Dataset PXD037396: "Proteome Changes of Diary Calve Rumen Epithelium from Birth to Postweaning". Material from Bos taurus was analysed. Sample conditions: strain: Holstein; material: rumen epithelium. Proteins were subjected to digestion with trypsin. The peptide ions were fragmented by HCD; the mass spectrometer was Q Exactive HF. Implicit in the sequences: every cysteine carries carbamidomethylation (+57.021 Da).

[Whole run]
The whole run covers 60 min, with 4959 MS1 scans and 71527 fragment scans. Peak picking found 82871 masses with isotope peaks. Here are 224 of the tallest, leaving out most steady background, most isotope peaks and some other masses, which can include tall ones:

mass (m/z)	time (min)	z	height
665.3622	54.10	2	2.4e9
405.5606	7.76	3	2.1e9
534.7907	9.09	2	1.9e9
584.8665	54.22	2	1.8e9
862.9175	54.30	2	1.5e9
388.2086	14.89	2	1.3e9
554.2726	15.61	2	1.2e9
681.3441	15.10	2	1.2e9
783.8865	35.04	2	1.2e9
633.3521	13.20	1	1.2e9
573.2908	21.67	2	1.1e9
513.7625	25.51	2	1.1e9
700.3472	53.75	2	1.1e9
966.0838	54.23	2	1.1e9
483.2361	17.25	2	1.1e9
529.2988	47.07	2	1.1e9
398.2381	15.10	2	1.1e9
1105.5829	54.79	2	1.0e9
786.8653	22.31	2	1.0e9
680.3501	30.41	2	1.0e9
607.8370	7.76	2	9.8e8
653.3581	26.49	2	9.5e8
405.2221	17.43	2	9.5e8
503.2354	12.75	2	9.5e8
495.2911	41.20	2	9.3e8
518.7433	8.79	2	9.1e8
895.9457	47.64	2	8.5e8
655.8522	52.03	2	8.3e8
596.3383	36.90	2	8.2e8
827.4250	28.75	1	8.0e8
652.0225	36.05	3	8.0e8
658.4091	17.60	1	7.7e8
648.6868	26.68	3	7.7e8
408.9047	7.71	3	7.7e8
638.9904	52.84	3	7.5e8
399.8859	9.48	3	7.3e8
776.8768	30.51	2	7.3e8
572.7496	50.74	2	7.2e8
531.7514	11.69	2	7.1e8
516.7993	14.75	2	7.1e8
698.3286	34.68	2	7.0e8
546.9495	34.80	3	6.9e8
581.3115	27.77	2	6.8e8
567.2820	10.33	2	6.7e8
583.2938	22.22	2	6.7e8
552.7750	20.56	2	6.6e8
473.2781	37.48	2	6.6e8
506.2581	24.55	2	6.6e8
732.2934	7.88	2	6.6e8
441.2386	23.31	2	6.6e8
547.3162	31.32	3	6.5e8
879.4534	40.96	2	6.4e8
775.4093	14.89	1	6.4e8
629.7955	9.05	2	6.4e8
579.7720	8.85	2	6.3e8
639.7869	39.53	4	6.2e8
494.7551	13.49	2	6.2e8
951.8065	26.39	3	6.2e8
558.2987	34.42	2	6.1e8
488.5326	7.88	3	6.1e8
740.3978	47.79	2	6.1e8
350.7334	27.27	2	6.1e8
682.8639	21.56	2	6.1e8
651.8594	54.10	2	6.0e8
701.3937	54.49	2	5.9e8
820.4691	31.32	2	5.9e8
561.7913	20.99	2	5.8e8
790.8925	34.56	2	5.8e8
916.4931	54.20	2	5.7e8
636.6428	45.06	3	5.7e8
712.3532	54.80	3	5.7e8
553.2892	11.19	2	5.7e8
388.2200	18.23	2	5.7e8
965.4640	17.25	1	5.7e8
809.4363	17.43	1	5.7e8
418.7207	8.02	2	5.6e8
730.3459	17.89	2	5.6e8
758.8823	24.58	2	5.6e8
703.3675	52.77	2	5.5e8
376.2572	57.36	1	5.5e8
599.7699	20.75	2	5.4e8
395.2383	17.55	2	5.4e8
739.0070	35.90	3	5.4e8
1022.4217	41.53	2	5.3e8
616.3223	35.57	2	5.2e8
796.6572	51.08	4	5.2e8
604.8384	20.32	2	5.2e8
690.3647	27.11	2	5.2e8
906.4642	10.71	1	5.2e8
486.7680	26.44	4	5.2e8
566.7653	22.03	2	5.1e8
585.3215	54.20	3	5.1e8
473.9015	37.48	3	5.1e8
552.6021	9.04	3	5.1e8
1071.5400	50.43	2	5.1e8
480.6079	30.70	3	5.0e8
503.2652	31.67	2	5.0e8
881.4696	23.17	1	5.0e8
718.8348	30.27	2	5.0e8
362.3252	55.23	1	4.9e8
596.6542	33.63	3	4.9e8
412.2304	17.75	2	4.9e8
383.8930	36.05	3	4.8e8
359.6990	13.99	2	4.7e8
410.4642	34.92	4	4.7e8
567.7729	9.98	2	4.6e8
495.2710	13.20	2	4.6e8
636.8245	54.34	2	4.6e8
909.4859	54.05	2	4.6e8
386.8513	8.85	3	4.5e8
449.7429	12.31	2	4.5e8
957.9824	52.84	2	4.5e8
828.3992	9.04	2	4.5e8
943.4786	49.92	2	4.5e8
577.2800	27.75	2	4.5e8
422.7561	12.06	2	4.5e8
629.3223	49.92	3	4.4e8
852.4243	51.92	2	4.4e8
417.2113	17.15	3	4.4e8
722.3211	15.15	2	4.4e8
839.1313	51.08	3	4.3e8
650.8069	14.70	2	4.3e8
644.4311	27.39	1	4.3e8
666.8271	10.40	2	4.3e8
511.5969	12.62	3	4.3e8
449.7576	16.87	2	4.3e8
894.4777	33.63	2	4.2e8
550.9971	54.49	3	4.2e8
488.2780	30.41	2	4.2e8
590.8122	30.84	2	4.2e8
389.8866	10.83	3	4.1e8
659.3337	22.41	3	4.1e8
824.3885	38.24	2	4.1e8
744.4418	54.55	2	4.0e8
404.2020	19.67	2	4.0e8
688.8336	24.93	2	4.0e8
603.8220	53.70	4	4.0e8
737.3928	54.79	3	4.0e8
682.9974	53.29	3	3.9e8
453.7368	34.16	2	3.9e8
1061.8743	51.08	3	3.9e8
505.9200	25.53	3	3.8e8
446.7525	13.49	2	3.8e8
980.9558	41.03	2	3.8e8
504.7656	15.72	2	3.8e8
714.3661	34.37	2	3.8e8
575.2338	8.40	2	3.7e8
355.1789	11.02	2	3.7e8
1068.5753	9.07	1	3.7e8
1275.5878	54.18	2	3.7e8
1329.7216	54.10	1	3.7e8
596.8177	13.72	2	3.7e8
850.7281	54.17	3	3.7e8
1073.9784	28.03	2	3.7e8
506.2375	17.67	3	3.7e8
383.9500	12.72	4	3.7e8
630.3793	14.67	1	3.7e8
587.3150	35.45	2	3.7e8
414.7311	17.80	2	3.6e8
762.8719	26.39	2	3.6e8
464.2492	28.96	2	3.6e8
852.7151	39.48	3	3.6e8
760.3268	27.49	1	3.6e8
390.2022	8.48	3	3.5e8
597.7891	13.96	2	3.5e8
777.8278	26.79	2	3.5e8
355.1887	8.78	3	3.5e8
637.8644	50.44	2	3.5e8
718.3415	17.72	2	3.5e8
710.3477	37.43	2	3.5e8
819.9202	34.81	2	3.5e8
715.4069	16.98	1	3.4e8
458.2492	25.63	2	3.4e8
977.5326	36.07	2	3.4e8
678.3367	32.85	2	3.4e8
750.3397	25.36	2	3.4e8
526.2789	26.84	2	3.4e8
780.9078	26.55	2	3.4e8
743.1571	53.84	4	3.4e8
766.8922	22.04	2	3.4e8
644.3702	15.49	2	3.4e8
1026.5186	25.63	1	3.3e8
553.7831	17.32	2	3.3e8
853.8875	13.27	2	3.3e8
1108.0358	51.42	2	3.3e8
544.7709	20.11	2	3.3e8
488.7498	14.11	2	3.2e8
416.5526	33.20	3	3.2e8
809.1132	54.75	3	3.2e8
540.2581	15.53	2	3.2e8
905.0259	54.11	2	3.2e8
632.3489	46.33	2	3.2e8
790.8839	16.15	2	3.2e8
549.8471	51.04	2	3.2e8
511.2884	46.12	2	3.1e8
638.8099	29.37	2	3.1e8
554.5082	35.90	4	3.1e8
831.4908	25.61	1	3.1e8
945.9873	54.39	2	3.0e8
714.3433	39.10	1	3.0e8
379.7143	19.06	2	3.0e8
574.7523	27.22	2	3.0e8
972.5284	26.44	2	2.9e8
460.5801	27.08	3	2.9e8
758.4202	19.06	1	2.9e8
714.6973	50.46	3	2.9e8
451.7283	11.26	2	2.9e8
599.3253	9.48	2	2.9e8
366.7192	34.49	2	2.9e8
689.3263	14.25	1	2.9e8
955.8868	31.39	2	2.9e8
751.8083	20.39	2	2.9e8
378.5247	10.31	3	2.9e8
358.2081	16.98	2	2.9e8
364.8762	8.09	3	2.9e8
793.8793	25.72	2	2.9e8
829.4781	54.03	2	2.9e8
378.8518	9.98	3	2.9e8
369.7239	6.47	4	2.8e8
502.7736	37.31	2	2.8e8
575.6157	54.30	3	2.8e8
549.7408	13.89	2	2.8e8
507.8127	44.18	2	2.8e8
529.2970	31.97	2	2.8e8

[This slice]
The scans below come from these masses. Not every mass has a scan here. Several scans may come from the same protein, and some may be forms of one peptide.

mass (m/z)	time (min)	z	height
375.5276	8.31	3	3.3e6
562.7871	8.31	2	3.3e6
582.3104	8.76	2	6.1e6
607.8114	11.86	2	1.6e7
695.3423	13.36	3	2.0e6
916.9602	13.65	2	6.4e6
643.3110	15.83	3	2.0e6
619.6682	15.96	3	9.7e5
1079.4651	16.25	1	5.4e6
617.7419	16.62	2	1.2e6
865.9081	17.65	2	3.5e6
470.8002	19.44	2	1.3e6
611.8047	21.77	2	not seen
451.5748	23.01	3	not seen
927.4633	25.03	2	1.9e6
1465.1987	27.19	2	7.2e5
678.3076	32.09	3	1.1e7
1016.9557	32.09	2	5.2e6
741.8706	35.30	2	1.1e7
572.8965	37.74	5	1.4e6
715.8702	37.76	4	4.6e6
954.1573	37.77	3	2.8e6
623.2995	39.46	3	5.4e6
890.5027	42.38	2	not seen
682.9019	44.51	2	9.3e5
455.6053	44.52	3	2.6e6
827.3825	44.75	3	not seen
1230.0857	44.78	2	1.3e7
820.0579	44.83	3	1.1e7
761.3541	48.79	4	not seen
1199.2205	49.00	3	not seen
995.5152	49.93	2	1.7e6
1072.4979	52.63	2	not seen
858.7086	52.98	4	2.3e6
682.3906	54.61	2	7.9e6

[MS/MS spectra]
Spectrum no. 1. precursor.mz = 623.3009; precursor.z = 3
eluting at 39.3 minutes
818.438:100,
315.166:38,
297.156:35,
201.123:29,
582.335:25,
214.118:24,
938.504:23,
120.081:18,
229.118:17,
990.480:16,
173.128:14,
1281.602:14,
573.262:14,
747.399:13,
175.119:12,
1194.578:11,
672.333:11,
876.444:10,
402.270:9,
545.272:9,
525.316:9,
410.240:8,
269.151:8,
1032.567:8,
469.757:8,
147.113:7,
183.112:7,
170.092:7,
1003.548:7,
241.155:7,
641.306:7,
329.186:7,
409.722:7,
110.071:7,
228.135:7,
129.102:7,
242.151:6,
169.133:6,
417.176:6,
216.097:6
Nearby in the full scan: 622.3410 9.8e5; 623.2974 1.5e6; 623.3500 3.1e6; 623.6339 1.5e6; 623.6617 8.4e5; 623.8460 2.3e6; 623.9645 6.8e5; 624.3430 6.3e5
Labelled peaks: 175.119 -> y1+, 747.399 -> y6+, 876.444 -> y7+, 990.480 -> y8+, 1194.578 -> y10+, 1281.602 -> y11+, 641.306 -> y11++, 229.118 -> b2+, 315.166 -> y5-NH3++, 201.123 -> a2+, 120.081 -> imm F
Ranking:
* IDINMSGFNETDDLKR: 90%

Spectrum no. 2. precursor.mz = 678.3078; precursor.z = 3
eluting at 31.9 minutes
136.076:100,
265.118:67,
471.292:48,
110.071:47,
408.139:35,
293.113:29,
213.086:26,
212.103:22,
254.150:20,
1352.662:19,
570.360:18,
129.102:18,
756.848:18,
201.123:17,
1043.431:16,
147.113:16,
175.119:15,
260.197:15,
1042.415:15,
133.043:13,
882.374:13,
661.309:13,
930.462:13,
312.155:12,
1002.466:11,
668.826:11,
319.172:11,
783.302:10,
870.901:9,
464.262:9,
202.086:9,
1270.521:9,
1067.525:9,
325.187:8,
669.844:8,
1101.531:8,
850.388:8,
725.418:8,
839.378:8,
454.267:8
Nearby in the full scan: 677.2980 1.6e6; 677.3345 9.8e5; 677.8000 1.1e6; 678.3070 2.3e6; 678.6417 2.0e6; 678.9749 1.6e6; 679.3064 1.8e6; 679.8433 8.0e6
Labelled peaks: 147.113 -> y1+, 260.197 -> y2+, 471.292 -> y4+, 570.360 -> y5+, 930.462 -> y8+, 1067.525 -> y9+, 1352.662 -> y12+, 756.848 -> y13++, 870.901 -> y15++, 293.113 -> b2+, 408.139 -> b3+, 129.102 -> y1-H2O+, 454.267 -> y4-NH3+, 265.118 -> a2+, 212.103 -> int PN, 312.155 -> int DVP, 325.187 -> int PNI, 110.071 -> imm H, 133.043 -> imm C(cam), 136.076 -> imm Y
Ranking:
* YEDICPSTHNMDVPNIK: 99%

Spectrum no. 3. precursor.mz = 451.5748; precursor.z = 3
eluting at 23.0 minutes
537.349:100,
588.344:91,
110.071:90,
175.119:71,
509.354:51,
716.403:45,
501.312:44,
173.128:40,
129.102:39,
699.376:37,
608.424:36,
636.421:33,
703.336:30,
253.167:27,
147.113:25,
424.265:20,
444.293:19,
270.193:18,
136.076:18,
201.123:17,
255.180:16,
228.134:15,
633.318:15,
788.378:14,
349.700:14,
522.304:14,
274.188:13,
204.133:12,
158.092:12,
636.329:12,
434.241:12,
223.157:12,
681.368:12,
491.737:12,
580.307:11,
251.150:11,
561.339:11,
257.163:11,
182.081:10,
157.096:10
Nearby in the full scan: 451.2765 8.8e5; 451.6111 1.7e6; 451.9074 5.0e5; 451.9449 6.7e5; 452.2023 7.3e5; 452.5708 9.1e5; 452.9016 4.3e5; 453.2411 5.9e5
Labelled peaks: 175.119 -> y1+, 522.304 -> y4+, 251.150 -> b2+, 580.307 -> b5+, 158.092 -> y1-NH3+, 223.157 -> a2+, 110.071 -> imm H
Ranking:
* HLDTLHNFVTR: 90%
Further peaks fit a co-eluting peptide: LRPGIVQSGGIVR/3 at m/z 451.28, with 270.193 -> b2+, 274.188 -> y2+, 424.265 -> b4+, 444.293 -> y4+, 501.312 -> y5+, 537.349 -> b5+, 588.344 -> y6+, 636.421 -> b6+, 716.403 -> y7+

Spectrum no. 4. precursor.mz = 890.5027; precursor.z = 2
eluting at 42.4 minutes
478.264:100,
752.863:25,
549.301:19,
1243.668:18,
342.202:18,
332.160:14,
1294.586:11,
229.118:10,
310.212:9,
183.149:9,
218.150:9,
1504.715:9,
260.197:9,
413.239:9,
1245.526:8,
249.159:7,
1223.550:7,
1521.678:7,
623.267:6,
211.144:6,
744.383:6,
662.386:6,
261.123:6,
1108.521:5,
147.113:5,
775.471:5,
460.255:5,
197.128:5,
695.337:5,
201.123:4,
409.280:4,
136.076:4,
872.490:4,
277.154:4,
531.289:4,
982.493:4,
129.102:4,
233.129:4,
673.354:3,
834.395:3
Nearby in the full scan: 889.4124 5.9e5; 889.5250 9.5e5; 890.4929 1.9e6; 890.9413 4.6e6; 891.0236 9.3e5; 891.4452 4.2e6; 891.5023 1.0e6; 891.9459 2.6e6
Labelled peaks: 147.113 -> y1+, 260.197 -> y2+, 201.123 -> b2+, 662.386 -> b6+, 775.471 -> b7+, 129.102 -> y1-H2O+
Ranking:
* SLVKSFLACLDGKTIK: 75%
* other: 25%

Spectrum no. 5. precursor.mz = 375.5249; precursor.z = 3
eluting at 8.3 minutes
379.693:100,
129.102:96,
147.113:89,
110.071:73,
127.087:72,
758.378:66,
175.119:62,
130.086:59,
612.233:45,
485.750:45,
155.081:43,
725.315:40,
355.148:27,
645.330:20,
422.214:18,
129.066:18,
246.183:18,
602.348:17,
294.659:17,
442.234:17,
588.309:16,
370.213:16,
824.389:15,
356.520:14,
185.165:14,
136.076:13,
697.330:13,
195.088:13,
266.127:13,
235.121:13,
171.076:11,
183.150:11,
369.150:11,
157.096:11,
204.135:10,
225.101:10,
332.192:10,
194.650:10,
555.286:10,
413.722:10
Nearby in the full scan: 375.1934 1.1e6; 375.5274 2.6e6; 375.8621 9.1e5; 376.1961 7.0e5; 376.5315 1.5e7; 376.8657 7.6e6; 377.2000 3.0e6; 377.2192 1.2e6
Labelled peaks: 147.113 -> y1+, 246.183 -> y2+, 602.348 -> y5+, 370.213 -> y6++, 413.722 -> y7++, 442.234 -> y8++, 485.750 -> y9++, 356.520 -> y10+++, 155.081 -> b2+, 129.102 -> y1-H2O+, 130.086 -> y1-NH3+, 127.087 -> a2+, 369.150 -> int SGSH, 110.071 -> imm H
Ranking:
* GPSGSHQDLVK: 90%

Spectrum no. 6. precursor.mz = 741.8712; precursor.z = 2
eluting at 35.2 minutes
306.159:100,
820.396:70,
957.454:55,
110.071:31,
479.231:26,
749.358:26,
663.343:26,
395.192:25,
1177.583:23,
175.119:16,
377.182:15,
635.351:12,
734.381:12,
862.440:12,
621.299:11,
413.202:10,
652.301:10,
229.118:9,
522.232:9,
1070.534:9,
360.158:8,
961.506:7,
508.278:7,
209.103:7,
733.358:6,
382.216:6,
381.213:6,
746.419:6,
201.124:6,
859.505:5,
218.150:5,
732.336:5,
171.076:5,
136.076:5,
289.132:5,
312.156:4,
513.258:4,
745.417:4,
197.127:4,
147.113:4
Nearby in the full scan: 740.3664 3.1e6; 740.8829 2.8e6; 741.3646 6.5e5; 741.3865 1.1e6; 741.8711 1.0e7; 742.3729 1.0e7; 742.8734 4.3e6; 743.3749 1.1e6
Labelled peaks: 175.119 -> y1+, 306.159 -> y2+, 522.232 -> y4+, 621.299 -> y5+, 749.358 -> y6+, 820.396 -> y7+, 957.454 -> y8+, 479.231 -> y8++, 1070.534 -> y9+, 312.156 -> b3+, 413.202 -> b4+, 663.343 -> b6+, 734.381 -> b7+, 862.440 -> b8+, 961.506 -> b9+, 1177.583 -> b11+, 289.132 -> y2-NH3+, 732.336 -> y6-NH3+, 395.192 -> b4-H2O+, 508.278 -> b5-H2O+, 197.127 -> a2+, 635.351 -> a6+, 733.358 -> prec-NH3++, 201.124 -> int IS, 209.103 -> int HA, 110.071 -> imm H
Ranking:
* [Gln->pyro-Glu]-QISTLHAQVTDMR: 99%

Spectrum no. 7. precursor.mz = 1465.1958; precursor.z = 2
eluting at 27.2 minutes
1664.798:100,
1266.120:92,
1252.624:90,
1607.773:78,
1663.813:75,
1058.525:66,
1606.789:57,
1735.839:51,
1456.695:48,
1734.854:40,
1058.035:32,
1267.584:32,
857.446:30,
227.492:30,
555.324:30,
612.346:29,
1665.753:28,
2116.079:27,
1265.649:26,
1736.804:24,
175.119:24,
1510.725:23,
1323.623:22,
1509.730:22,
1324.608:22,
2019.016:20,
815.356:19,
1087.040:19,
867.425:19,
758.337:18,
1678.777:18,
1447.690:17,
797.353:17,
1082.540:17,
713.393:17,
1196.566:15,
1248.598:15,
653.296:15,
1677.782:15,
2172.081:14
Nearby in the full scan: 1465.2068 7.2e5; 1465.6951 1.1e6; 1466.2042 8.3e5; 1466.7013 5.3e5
Labelled peaks: 175.119 -> y1+, 555.324 -> y5+, 612.346 -> y6+, 713.393 -> y7+, 857.446 -> y9+, 1082.540 -> y11+, 1252.624 -> y13+, 1509.730 -> y16+, 1606.789 -> y17+, 1663.813 -> y18+, 1734.854 -> y19+, 1058.035 -> y23++, 2172.081 -> y24+, 758.337 -> b9+, 815.356 -> b10+, 1323.623 -> b16+, 1677.782 -> b20+, 653.296 -> b8-H2O+, 797.353 -> b10-H2O+, 1248.598 -> b15-H2O+, 1456.695 -> prec-NH3++, 1510.725 -> y16+ isotope, 1678.777 -> b20+ isotope
Ranking:
* GPTGSP[Oxidation]GTSGPP[Oxidation]GLAGPP[Oxidation]GSP[Oxidation]GPQGSTGPP[Oxidation]GIR: 30%
* other: 70%

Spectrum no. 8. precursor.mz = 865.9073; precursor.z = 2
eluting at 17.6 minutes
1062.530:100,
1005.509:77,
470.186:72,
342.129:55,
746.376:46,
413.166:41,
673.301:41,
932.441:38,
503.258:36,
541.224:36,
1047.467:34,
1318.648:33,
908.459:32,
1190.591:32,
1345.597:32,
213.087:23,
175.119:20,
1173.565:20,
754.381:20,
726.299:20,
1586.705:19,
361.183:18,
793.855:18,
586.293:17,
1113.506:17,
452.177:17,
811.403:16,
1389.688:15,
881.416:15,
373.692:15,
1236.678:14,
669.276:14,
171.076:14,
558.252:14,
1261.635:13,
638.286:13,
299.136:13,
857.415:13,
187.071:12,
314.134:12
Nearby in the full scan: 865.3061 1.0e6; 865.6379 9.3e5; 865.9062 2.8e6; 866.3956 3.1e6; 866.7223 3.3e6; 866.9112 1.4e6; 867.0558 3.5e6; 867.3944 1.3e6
Labelled peaks: 175.119 -> y1+, 1261.635 -> y10+, 1389.688 -> y11+, 213.087 -> b2+, 342.129 -> b3+, 470.186 -> b4+, 452.177 -> b4-H2O+, 314.134 -> a3+
Ranking:
* DPEQQMELNRESVR: 60%
* other: 40%

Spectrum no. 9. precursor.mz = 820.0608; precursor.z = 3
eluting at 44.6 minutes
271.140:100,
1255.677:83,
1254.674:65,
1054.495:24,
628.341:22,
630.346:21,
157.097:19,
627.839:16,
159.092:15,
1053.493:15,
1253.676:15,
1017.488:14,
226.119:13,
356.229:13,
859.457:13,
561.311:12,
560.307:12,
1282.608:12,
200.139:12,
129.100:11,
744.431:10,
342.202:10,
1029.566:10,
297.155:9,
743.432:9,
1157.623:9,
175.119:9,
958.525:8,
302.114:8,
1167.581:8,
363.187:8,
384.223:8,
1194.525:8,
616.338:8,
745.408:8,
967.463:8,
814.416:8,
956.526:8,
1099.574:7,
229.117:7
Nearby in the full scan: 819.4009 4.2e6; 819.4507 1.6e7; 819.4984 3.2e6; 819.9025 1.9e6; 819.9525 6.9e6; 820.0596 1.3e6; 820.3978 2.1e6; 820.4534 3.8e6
Labelled peaks: 175.119 -> y1+, 616.338 -> y5+, 1017.488 -> y9+
Ranking:
* IAQLEEELEEEQGNTELVNDR: 60%
* other: 40%

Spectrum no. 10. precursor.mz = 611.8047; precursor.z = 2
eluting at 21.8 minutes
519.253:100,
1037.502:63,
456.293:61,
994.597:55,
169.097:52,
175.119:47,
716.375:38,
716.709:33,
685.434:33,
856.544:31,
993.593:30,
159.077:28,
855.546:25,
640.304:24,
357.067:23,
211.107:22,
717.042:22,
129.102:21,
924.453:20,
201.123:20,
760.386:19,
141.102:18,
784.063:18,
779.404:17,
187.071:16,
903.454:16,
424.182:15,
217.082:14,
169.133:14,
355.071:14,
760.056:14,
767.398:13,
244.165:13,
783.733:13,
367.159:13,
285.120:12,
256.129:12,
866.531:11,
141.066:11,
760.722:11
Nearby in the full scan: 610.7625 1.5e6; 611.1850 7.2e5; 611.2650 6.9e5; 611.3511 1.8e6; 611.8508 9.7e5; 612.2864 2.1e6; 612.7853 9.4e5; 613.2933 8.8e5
Labelled peaks: 175.119 -> y1+, 779.404 -> y6+, 217.082 -> b2+
Ranking:
* SEVQYIQEAR: 90%

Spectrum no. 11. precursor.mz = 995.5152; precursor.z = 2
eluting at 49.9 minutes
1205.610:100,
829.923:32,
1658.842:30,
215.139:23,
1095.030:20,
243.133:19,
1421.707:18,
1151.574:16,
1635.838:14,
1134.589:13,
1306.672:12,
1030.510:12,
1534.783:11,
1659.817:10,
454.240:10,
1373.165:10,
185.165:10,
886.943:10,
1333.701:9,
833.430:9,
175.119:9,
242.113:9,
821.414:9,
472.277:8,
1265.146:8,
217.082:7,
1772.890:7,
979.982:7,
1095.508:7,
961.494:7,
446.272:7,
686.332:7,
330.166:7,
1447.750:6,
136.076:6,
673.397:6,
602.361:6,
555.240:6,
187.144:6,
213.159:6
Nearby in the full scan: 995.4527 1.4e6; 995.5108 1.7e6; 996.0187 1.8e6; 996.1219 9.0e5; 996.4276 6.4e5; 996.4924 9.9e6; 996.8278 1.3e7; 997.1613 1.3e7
Labelled peaks: 175.119 -> y1+, 1134.589 -> y10+, 1306.672 -> y12+, 1421.707 -> y13+, 1534.783 -> y14+, 1635.838 -> y15+, 242.113 -> b3+, 330.166 -> int TLD
Ranking:
* GPSITLDTACSSSLLALQR: 90%

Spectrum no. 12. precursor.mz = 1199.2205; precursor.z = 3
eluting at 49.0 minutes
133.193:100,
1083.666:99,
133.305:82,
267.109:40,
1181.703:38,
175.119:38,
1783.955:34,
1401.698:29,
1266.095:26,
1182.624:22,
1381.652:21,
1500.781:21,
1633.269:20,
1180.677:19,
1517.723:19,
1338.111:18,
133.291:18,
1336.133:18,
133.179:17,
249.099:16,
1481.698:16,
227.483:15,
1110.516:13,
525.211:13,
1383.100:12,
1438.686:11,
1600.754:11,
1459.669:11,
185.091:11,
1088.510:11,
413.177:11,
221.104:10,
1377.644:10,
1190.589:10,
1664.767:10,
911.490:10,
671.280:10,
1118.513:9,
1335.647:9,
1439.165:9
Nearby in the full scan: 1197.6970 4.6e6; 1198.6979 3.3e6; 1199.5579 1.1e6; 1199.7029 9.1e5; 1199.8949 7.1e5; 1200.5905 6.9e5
Labelled peaks: 175.119 -> y1+, 1266.095 -> y23++, 1481.698 -> y28++, 1088.510 -> y31+++, 185.091 -> b2-H2O+
Ranking:
* TTEETASLSGSPAQSSCQVEHSSALAVEELGFER picked at isotope +1: 60%
* EHPWEVM[Oxidation]PDLYFYRDPEEIEKEEQAAAEK picked at isotope +1: 15%
* other: 25%
Another sequence also explains some of the peaks.

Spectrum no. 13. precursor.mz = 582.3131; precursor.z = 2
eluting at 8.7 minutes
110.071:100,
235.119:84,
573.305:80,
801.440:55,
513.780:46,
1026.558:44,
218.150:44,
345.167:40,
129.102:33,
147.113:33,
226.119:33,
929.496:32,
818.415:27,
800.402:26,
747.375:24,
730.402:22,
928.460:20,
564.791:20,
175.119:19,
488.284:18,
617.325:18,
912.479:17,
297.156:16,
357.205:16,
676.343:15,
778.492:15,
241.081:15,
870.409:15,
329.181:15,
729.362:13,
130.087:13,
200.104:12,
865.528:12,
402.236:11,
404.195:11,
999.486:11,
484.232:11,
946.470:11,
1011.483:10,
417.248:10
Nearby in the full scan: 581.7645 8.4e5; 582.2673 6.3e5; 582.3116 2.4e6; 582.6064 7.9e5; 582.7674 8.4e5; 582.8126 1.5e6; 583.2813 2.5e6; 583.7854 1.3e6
Labelled peaks: 147.113 -> y1+, 218.150 -> y2+, 417.248 -> y4+, 488.284 -> y5+, 617.325 -> y6+, 730.402 -> y7+, 801.440 -> y8+, 929.496 -> y9+, 1026.558 -> y10+, 513.780 -> y10++, 235.119 -> b2+, 676.343 -> b6+, 747.375 -> b7+, 818.415 -> b8+, 946.470 -> b9+, 129.102 -> y1-H2O+, 130.087 -> y1-NH3+, 329.181 -> y3-NH3+, 912.479 -> y9-NH3+, 345.167 -> b3-H2O+, 729.362 -> b7-H2O+, 800.402 -> b8-H2O+, 928.460 -> b9-H2O+, 999.486 -> b10-H2O+, 573.305 -> prec-H2O++, 200.104 -> int QA, 226.119 -> int PQ, 297.156 -> int PQA, 110.071 -> imm H
Ranking:
* HPQALEAAQAK: 99%

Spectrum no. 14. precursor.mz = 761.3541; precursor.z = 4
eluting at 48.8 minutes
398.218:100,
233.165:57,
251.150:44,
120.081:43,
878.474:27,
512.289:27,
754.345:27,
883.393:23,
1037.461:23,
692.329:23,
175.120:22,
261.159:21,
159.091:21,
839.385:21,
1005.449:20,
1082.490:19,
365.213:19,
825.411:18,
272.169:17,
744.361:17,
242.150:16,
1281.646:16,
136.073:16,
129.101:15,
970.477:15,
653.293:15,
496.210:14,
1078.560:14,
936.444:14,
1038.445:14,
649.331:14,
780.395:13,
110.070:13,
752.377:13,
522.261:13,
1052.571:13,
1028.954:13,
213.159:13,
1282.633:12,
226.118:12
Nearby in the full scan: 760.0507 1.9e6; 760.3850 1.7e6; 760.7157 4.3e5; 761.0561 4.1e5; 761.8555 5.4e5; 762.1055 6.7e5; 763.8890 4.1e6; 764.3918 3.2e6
Labelled peaks: 175.120 -> y1+, 522.261 -> y4+, 754.345 -> y6+, 883.393 -> y7+, 653.293 -> y10++, 1037.461 -> y17++, 261.159 -> b2+, 1005.449 -> y17-CH4SO++, 1028.954 -> y17-NH3++, 233.165 -> a2+, 110.070 -> imm H, 120.081 -> imm F
Ranking:
* FLSNGHVTIPGQQDKDM[Oxidation]FQETMEAFR: 90%

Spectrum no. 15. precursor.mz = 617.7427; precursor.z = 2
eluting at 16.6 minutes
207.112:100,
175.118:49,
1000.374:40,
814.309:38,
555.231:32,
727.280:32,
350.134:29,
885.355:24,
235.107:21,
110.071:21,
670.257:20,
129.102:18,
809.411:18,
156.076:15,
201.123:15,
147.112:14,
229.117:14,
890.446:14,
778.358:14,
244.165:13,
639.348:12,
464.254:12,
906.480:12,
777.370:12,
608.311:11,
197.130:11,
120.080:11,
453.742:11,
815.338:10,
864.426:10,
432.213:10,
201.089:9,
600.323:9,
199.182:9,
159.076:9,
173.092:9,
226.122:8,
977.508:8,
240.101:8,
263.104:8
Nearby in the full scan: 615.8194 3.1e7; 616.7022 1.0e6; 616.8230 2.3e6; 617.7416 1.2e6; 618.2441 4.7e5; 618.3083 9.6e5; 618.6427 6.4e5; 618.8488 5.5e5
Labelled peaks: 175.118 -> y1+, 555.231 -> y4+, 670.257 -> y5+, 727.280 -> y6+, 814.309 -> y7+, 885.355 -> y8+, 1000.374 -> y9+, 235.107 -> b2+, 350.134 -> b3+, 207.112 -> a2+, 159.076 -> int AS, 120.080 -> imm F
Ranking:
* SFDASGN[Deamidated]GYCR: 99%

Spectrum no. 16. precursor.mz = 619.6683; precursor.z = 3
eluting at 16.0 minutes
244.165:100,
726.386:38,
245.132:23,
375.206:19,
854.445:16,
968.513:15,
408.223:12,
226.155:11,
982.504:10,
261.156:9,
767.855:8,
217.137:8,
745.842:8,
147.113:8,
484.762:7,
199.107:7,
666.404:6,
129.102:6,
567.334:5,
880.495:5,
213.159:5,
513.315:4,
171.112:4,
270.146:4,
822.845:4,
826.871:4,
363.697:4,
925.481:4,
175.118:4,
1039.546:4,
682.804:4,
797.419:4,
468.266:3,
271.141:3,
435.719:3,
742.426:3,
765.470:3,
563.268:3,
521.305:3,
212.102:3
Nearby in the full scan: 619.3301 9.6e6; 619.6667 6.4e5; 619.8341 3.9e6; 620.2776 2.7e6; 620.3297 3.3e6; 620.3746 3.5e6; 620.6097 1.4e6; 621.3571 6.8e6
Labelled peaks: 147.113 -> y1+, 408.223 -> y7++, 726.386 -> b8+, 363.697 -> b8++, 797.419 -> b9+, 854.445 -> b10+, 1039.546 -> b12+, 129.102 -> y1-H2O+, 271.141 -> int AAAG
Ranking:
* GTEKPAAAAGKGWPEAKGK picked at isotope +3: 25%
* other: 75%

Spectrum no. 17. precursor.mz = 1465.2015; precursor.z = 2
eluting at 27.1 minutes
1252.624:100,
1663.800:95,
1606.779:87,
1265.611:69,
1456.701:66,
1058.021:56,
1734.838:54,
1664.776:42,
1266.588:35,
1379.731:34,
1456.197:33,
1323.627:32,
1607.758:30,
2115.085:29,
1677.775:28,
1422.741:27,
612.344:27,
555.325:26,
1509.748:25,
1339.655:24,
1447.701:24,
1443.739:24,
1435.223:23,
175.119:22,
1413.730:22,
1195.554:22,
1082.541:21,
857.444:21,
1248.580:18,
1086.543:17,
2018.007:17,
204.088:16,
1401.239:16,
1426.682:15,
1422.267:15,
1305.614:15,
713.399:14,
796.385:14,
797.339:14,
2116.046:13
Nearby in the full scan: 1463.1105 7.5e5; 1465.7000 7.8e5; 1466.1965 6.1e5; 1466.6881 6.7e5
Labelled peaks: 175.119 -> y1+, 555.325 -> y5+, 612.344 -> y6+, 713.399 -> y7+, 857.444 -> y9+, 1082.541 -> y11+, 1252.624 -> y13+, 1339.655 -> y14+, 1509.748 -> y16+, 1606.779 -> y17+, 1663.800 -> y18+, 1734.838 -> y19+, 2018.007 -> y22+, 2115.085 -> y23+, 1058.021 -> y23++, 1086.543 -> y24++, 1265.611 -> y28++, 1195.554 -> b14+, 1266.588 -> b15+, 1323.627 -> b16+, 1677.775 -> b20+, 797.339 -> b10-H2O+, 1248.580 -> b15-H2O+, 1305.614 -> b16-H2O+, 1456.197 -> prec-H2O++, 1456.701 -> prec-NH3++
Ranking:
* GPTGSP[Oxidation]GTSGPP[Oxidation]GLAGPP[Oxidation]GSP[Oxidation]GPQGSTGPP[Oxidation]GIR: 70%
* other: 30%

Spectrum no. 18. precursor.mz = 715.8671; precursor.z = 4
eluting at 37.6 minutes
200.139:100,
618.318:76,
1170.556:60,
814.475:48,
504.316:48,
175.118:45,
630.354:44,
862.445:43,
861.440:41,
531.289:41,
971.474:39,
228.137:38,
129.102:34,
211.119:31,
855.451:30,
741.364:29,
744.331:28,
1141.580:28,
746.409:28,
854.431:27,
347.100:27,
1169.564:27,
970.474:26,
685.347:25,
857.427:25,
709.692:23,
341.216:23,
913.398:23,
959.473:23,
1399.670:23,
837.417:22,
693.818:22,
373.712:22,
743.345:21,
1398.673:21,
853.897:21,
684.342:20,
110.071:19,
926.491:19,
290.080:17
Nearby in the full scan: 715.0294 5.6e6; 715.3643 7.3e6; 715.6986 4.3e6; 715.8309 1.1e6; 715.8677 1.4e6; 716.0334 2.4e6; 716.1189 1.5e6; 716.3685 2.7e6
Labelled peaks: 175.118 -> y1+, 531.289 -> y4+, 630.354 -> y5+, 814.475 -> y7+, 228.137 -> b2+, 341.216 -> b3+, 200.139 -> a2+, 110.071 -> imm H
Ranking:
* NILIHDNYKPETHENDIALVQLDR: 90%
Further peaks fit a co-eluting peptide: ARPFPDGLAEDIDKGEVSAR/3 at m/z 715.03, with 618.318 -> y6+, 684.342 -> b6+, 741.364 -> b7+, 746.409 -> y7+, 861.440 -> y8+

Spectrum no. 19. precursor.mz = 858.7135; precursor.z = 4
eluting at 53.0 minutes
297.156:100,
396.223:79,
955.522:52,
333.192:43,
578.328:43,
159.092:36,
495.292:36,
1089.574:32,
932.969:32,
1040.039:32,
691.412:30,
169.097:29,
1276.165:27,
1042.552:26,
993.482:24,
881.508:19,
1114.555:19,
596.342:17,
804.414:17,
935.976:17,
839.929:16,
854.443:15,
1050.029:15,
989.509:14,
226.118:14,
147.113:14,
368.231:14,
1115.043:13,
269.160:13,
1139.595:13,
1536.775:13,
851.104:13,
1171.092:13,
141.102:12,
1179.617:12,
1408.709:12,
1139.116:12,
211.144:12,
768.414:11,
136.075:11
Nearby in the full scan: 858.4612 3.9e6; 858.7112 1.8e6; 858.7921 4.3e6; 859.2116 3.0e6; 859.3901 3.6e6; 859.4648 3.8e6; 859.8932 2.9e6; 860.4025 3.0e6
Labelled peaks: 147.113 -> y1+, 854.443 -> y16++, 935.976 -> y17++, 993.482 -> y18++, 1050.029 -> y19++, 1114.555 -> y20++, 1171.092 -> y21++, 1276.165 -> y23++, 851.104 -> y23+++, 211.144 -> b2+, 881.508 -> b8+, 297.156 -> int PQA, 136.075 -> imm Y
Ranking:
* IPTLLNTQPLLELDYTATDRHPQALEAAQAK: 90%

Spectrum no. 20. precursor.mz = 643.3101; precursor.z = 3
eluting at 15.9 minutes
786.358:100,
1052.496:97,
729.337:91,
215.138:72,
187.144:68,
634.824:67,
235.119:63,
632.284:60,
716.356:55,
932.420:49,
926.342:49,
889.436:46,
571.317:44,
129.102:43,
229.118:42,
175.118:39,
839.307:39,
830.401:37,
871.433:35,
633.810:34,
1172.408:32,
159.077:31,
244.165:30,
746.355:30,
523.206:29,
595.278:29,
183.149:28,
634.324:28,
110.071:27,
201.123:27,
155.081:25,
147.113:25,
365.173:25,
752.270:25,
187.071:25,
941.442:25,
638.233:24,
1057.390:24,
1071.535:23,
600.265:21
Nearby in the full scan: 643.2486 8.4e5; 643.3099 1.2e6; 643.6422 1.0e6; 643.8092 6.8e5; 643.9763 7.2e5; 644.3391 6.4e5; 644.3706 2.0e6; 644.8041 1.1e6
Labelled peaks: 147.113 -> y1+, 632.284 -> y6+, 729.337 -> y7+, 365.173 -> y7++, 786.358 -> y8+, 871.433 -> y18++, 187.071 -> b2+, 932.420 -> b10+, 129.102 -> y1-H2O+, 159.077 -> a2+, 110.071 -> imm H
Ranking:
* GEP[Oxidation]GPHGVQGPIGPP[Oxidation]GEEGK: 35%
* other: 65%

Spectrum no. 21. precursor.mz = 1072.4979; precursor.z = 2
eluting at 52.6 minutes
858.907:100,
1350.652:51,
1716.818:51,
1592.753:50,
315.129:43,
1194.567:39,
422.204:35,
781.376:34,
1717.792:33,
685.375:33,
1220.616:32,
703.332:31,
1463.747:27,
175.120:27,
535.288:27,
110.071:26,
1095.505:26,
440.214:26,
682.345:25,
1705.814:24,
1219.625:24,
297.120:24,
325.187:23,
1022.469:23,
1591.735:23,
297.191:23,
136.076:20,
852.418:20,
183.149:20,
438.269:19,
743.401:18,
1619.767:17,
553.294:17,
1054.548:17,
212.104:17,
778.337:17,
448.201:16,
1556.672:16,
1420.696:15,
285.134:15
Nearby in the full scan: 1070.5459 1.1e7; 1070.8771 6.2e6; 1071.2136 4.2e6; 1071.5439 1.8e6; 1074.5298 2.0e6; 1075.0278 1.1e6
Labelled peaks: 1022.469 -> y8+, 1619.767 -> y15+, 1716.818 -> y16+, 858.907 -> y16++, 315.129 -> b3+, 297.120 -> b3-H2O+, 325.187 -> int NIP
Ranking:
* EANIPPGAMAAVGLTWEECK: 60%
* other: 40%

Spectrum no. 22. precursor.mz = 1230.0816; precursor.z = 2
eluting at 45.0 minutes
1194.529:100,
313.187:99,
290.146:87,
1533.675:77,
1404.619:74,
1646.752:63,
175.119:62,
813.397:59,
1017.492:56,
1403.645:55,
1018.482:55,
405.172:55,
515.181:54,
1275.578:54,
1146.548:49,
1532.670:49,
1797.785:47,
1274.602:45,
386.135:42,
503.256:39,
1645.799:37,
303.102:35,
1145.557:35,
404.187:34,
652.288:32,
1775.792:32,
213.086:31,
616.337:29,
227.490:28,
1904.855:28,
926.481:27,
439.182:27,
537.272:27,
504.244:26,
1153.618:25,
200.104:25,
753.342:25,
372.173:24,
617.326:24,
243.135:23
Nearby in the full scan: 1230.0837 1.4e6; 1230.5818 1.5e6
Labelled peaks: 175.119 -> y1+, 290.146 -> y2+, 405.172 -> y3+, 504.244 -> y4+, 617.326 -> y5+, 1018.482 -> y9+, 1146.548 -> y10+, 1275.578 -> y11+, 1404.619 -> y12+, 1533.675 -> y13+, 1646.752 -> y14+, 1775.792 -> y15+, 1904.855 -> y16+, 313.187 -> b3+, 813.397 -> b7+, 926.481 -> b8+, 200.104 -> int AQ, 243.135 -> int LE, 372.173 -> int LEE
Ranking:
* IAQLEEELEEEQGNTELVN[Deamidated]DR: 85%
* IAQLEEELEEEQGN[Deamidated]TELVNDR: 5%
* IAQLEEELEEEQ[Deamidated]GNTELVNDR: 5%
The fragments leave the site open.

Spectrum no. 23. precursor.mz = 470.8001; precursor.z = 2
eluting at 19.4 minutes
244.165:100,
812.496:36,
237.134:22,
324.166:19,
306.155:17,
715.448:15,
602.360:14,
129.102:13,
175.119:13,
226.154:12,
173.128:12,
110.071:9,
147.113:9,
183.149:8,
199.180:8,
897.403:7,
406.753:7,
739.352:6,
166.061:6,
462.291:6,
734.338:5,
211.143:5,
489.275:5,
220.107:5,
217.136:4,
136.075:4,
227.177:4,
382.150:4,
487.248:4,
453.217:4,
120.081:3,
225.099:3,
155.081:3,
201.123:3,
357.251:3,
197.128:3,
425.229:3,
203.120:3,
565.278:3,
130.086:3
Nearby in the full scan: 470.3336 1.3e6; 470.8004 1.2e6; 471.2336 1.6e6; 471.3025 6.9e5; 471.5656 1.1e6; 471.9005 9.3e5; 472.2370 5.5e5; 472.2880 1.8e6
Labelled peaks: 175.119 -> y1+, 489.275 -> y4+, 602.360 -> y5+, 715.448 -> y6+, 812.496 -> y7+, 406.753 -> y7++, 226.154 -> b2+, 462.291 -> prec-NH3++
Ranking:
* KPLLQVSR: 99%

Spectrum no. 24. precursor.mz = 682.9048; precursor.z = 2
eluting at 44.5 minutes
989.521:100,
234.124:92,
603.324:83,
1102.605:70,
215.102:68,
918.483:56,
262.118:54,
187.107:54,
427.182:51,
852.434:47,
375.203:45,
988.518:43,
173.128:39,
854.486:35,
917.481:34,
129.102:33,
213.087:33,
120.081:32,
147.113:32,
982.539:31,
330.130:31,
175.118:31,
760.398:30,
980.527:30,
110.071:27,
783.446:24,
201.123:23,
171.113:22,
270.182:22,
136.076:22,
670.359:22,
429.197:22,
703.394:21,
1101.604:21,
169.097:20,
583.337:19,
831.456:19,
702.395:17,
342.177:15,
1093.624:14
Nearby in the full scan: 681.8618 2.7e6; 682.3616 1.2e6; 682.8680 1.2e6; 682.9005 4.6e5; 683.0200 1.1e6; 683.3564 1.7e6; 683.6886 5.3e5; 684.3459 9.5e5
Labelled peaks: 175.118 -> y1+, 670.359 -> y6+, 783.446 -> y7+, 854.486 -> y8+, 982.539 -> y9+, 171.113 -> b2+, 270.182 -> b3+, 110.071 -> imm H
Ranking:
* VAVLQALASTVHR: 90%
Further peaks fit a co-eluting peptide: NFLASQVPFPSR/2 at m/z 681.86, with 262.118 -> b2+, 375.203 -> b3+, 603.324 -> y5+, 702.395 -> y6+, 760.398 -> b7+, 917.481 -> y8+, 988.518 -> y9+, 1101.604 -> y10+

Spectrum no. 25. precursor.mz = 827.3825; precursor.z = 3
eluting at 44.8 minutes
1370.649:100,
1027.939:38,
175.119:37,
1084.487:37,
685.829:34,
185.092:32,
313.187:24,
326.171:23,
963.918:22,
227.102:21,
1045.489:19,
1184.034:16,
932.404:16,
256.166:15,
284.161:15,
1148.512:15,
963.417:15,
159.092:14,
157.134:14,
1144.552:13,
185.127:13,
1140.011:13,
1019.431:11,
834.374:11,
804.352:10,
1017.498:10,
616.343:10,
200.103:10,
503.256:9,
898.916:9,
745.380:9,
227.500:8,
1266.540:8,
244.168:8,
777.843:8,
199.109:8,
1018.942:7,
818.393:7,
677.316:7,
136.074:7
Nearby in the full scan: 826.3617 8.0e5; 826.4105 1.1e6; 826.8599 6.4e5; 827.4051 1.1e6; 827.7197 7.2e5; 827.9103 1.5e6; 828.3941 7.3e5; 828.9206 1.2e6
Labelled peaks: 175.119 -> y1+, 503.256 -> y4+, 616.343 -> y5+, 745.380 -> y6+, 1017.498 -> y9+, 777.843 -> y13++, 834.374 -> y14++, 898.916 -> y15++, 963.417 -> y16++, 1027.939 -> y17++, 1084.487 -> y18++, 1148.512 -> y19++, 1184.034 -> y20++, 185.127 -> b2+, 313.187 -> b3+, 1018.942 -> y17-H2O++, 1019.431 -> y17-NH3++, 1140.011 -> y19-NH3++, 157.134 -> a2+, 200.103 -> int AQ, 963.918 -> y16++ isotope
Ranking:
* IAQLEEELEEEQGNTELVNDR with a sodium ion in place of a proton (+21.982 Da) (unlocalised): 90%

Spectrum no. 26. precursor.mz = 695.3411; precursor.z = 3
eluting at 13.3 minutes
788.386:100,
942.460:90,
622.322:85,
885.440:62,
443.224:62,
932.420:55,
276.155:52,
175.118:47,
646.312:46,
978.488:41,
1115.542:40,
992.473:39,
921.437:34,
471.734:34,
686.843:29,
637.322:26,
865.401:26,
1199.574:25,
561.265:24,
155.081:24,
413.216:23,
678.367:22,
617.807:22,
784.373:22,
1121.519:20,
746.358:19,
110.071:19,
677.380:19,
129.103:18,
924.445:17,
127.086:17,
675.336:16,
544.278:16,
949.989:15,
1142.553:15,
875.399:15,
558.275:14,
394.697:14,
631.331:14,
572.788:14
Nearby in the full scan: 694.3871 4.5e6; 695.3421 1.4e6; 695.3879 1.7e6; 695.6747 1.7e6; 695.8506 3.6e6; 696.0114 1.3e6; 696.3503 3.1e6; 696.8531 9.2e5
Labelled peaks: 175.118 -> y1+, 675.336 -> y6+, 788.386 -> y7+, 394.697 -> y7++, 885.440 -> y8+, 443.224 -> y8++, 942.460 -> y9+, 471.734 -> y9++, 875.399 -> b9+, 932.420 -> b10+, 1142.553 -> b12+, 1199.574 -> b13+, 924.445 -> y9-H2O+, 127.086 -> int GP-CO, 155.081 -> int GP, 110.071 -> imm H
Ranking:
* GEP[Oxidation]GPHGVQGPIGPP[Oxidation]GEEGKR: 35%
* other: 65%

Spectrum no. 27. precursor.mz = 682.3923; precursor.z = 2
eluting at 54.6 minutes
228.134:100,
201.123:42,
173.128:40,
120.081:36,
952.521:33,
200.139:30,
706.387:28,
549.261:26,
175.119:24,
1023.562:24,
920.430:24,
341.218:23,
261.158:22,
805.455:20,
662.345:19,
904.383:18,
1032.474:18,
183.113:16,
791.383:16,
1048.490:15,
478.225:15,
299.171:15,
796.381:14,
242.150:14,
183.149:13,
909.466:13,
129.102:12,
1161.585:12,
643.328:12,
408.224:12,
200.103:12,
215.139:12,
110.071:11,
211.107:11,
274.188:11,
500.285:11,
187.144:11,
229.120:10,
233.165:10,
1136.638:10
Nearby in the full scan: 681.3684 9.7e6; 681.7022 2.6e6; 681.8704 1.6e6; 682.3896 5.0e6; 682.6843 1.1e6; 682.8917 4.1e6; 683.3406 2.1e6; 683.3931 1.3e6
Labelled peaks: 261.158 -> y2+, 408.224 -> y3+, 706.387 -> y6+, 805.455 -> y7+, 952.521 -> y8+, 1023.562 -> y9+, 1136.638 -> y10+, 228.134 -> b2+, 341.218 -> b3+, 129.102 -> y1-H2O+, 211.107 -> b2-NH3+, 200.139 -> a2+, 299.171 -> int NLA, 120.081 -> imm F
Ranking:
* LNLAFVANLFNK: 99%

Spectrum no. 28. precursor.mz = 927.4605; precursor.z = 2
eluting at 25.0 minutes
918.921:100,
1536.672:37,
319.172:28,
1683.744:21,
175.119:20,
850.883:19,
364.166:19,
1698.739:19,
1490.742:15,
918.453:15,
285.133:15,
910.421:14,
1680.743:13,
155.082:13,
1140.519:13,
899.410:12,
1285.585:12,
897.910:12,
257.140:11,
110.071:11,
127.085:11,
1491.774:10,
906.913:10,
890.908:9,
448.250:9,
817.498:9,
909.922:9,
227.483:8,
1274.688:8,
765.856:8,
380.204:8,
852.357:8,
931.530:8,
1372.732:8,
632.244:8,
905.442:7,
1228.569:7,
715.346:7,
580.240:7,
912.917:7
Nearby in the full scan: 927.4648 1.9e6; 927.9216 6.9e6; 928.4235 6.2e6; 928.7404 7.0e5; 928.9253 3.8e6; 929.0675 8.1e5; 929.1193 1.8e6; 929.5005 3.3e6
Labelled peaks: 364.166 -> y3+, 580.240 -> y5+, 852.357 -> y8+, 817.498 -> b7+, 931.530 -> b8+, 1274.688 -> b12+, 1490.742 -> b14+, 918.453 -> prec-H2O++
Ranking:
* RVYATILNAGTNTDGCK: 90%

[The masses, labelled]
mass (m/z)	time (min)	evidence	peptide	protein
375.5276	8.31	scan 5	GPSGSHQDLVK	FASN
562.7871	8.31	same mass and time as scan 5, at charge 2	GPSGSHQDLVK	FASN
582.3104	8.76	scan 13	HPQALEAAQAK	FASN
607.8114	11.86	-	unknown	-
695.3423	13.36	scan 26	GEP[Oxidation]GPHGVQGPIGPP[Oxidation]GEEGKR (only a guess)	COL5A2, if the peptide is right
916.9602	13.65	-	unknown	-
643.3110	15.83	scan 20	GEP[Oxidation]GPHGVQGPIGPP[Oxidation]GEEGK (only a guess)	COL5A2, if the peptide is right
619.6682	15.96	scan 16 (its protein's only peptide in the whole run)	GTEKPAAAAGKGWPEAKGK picked at isotope +3 (only a guess)	MAST4, if the peptide is right (rests on one peptide)
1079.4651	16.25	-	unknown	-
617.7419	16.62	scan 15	SFDASGN[Deamidated]GYCR	a variant or close relative of FASN
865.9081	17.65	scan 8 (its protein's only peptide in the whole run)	DPEQQMELNRESVR (uncertain)	LDLRAD4, if the peptide is right (rests on one peptide)
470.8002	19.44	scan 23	KPLLQVSR	MYH9
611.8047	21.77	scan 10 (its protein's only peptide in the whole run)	SEVQYIQEAR	TUFT1 (rests on one peptide)
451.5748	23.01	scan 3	HLDTLHNFVTR	DST
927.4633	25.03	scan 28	RVYATILNAGTNTDGCK	FASN
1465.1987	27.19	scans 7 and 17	GPTGSP[Oxidation]GTSGPP[Oxidation]GLAGPP[Oxidation]GSP[Oxidation]GPQGSTGPP[Oxidation]GIR (uncertain)	COL5A2, if the peptide is right
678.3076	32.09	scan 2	YEDICPSTHNMDVPNIK	EIF5A
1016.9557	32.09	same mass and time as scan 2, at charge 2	YEDICPSTHNMDVPNIK	EIF5A
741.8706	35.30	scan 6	[Gln->pyro-Glu]-QISTLHAQVTDMR	MYH9
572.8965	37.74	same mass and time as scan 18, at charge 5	NILIHDNYKPETHENDIALVQLDR	TMPRSS11D
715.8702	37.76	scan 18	NILIHDNYKPETHENDIALVQLDR	TMPRSS11D
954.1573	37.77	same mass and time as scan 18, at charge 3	NILIHDNYKPETHENDIALVQLDR	TMPRSS11D
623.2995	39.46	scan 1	IDINMSGFNETDDLKR	PLS3
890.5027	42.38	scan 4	SLVKSFLACLDGKTIK (uncertain)	-
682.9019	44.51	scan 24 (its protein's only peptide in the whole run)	VAVLQALASTVHR	PTCD3 (rests on one peptide)
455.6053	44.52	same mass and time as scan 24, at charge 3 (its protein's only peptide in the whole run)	VAVLQALASTVHR	PTCD3 (rests on one peptide)
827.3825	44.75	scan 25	IAQLEEELEEEQGNTELVNDR with a sodium ion in place of a proton (+21.982 Da); the site is not settled	MYH9
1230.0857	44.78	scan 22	IAQLEEELEEEQGNTELVN[Deamidated]DR (site uncertain)	MYH9
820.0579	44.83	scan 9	IAQLEEELEEEQGNTELVNDR (uncertain)	MYH9, if the peptide is right
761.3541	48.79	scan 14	FLSNGHVTIPGQQDKDM[Oxidation]FQETMEAFR	MYH9
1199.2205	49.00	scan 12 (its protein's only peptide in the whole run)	TTEETASLSGSPAQSSCQVEHSSALAVEELGFER picked at isotope +1 (uncertain)	MINDY3, if the peptide is right (rests on one peptide)
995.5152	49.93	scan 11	GPSITLDTACSSSLLALQR	FASN
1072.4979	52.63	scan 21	EANIPPGAMAAVGLTWEECK (uncertain)	FASN, if the peptide is right
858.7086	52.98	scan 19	IPTLLNTQPLLELDYTATDRHPQALEAAQAK	FASN
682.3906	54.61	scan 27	LNLAFVANLFNK	PLS3

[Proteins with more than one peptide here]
- Scans 1 and 27: 2 peptides of Plastin-3 (PLS3, A7E3Q8). These scans cover residues 321-336 and 365-376 of its 630 residues.
- Scans 5, 11, 13, 15, 19 and 28: 6 peptides of Fatty acid synthase (FASN, Q71SP7) or of its close relatives. Scan 21 may belong here too.
- Scans 6, 14, 22, 23 and 25: 4 peptides of Myosin-9 (MYH9, F1MQ37). These scans cover residues 302-327, 835-842, 1358-1370 and 1731-1751 of its 1965 residues. Scan 9 may belong here too.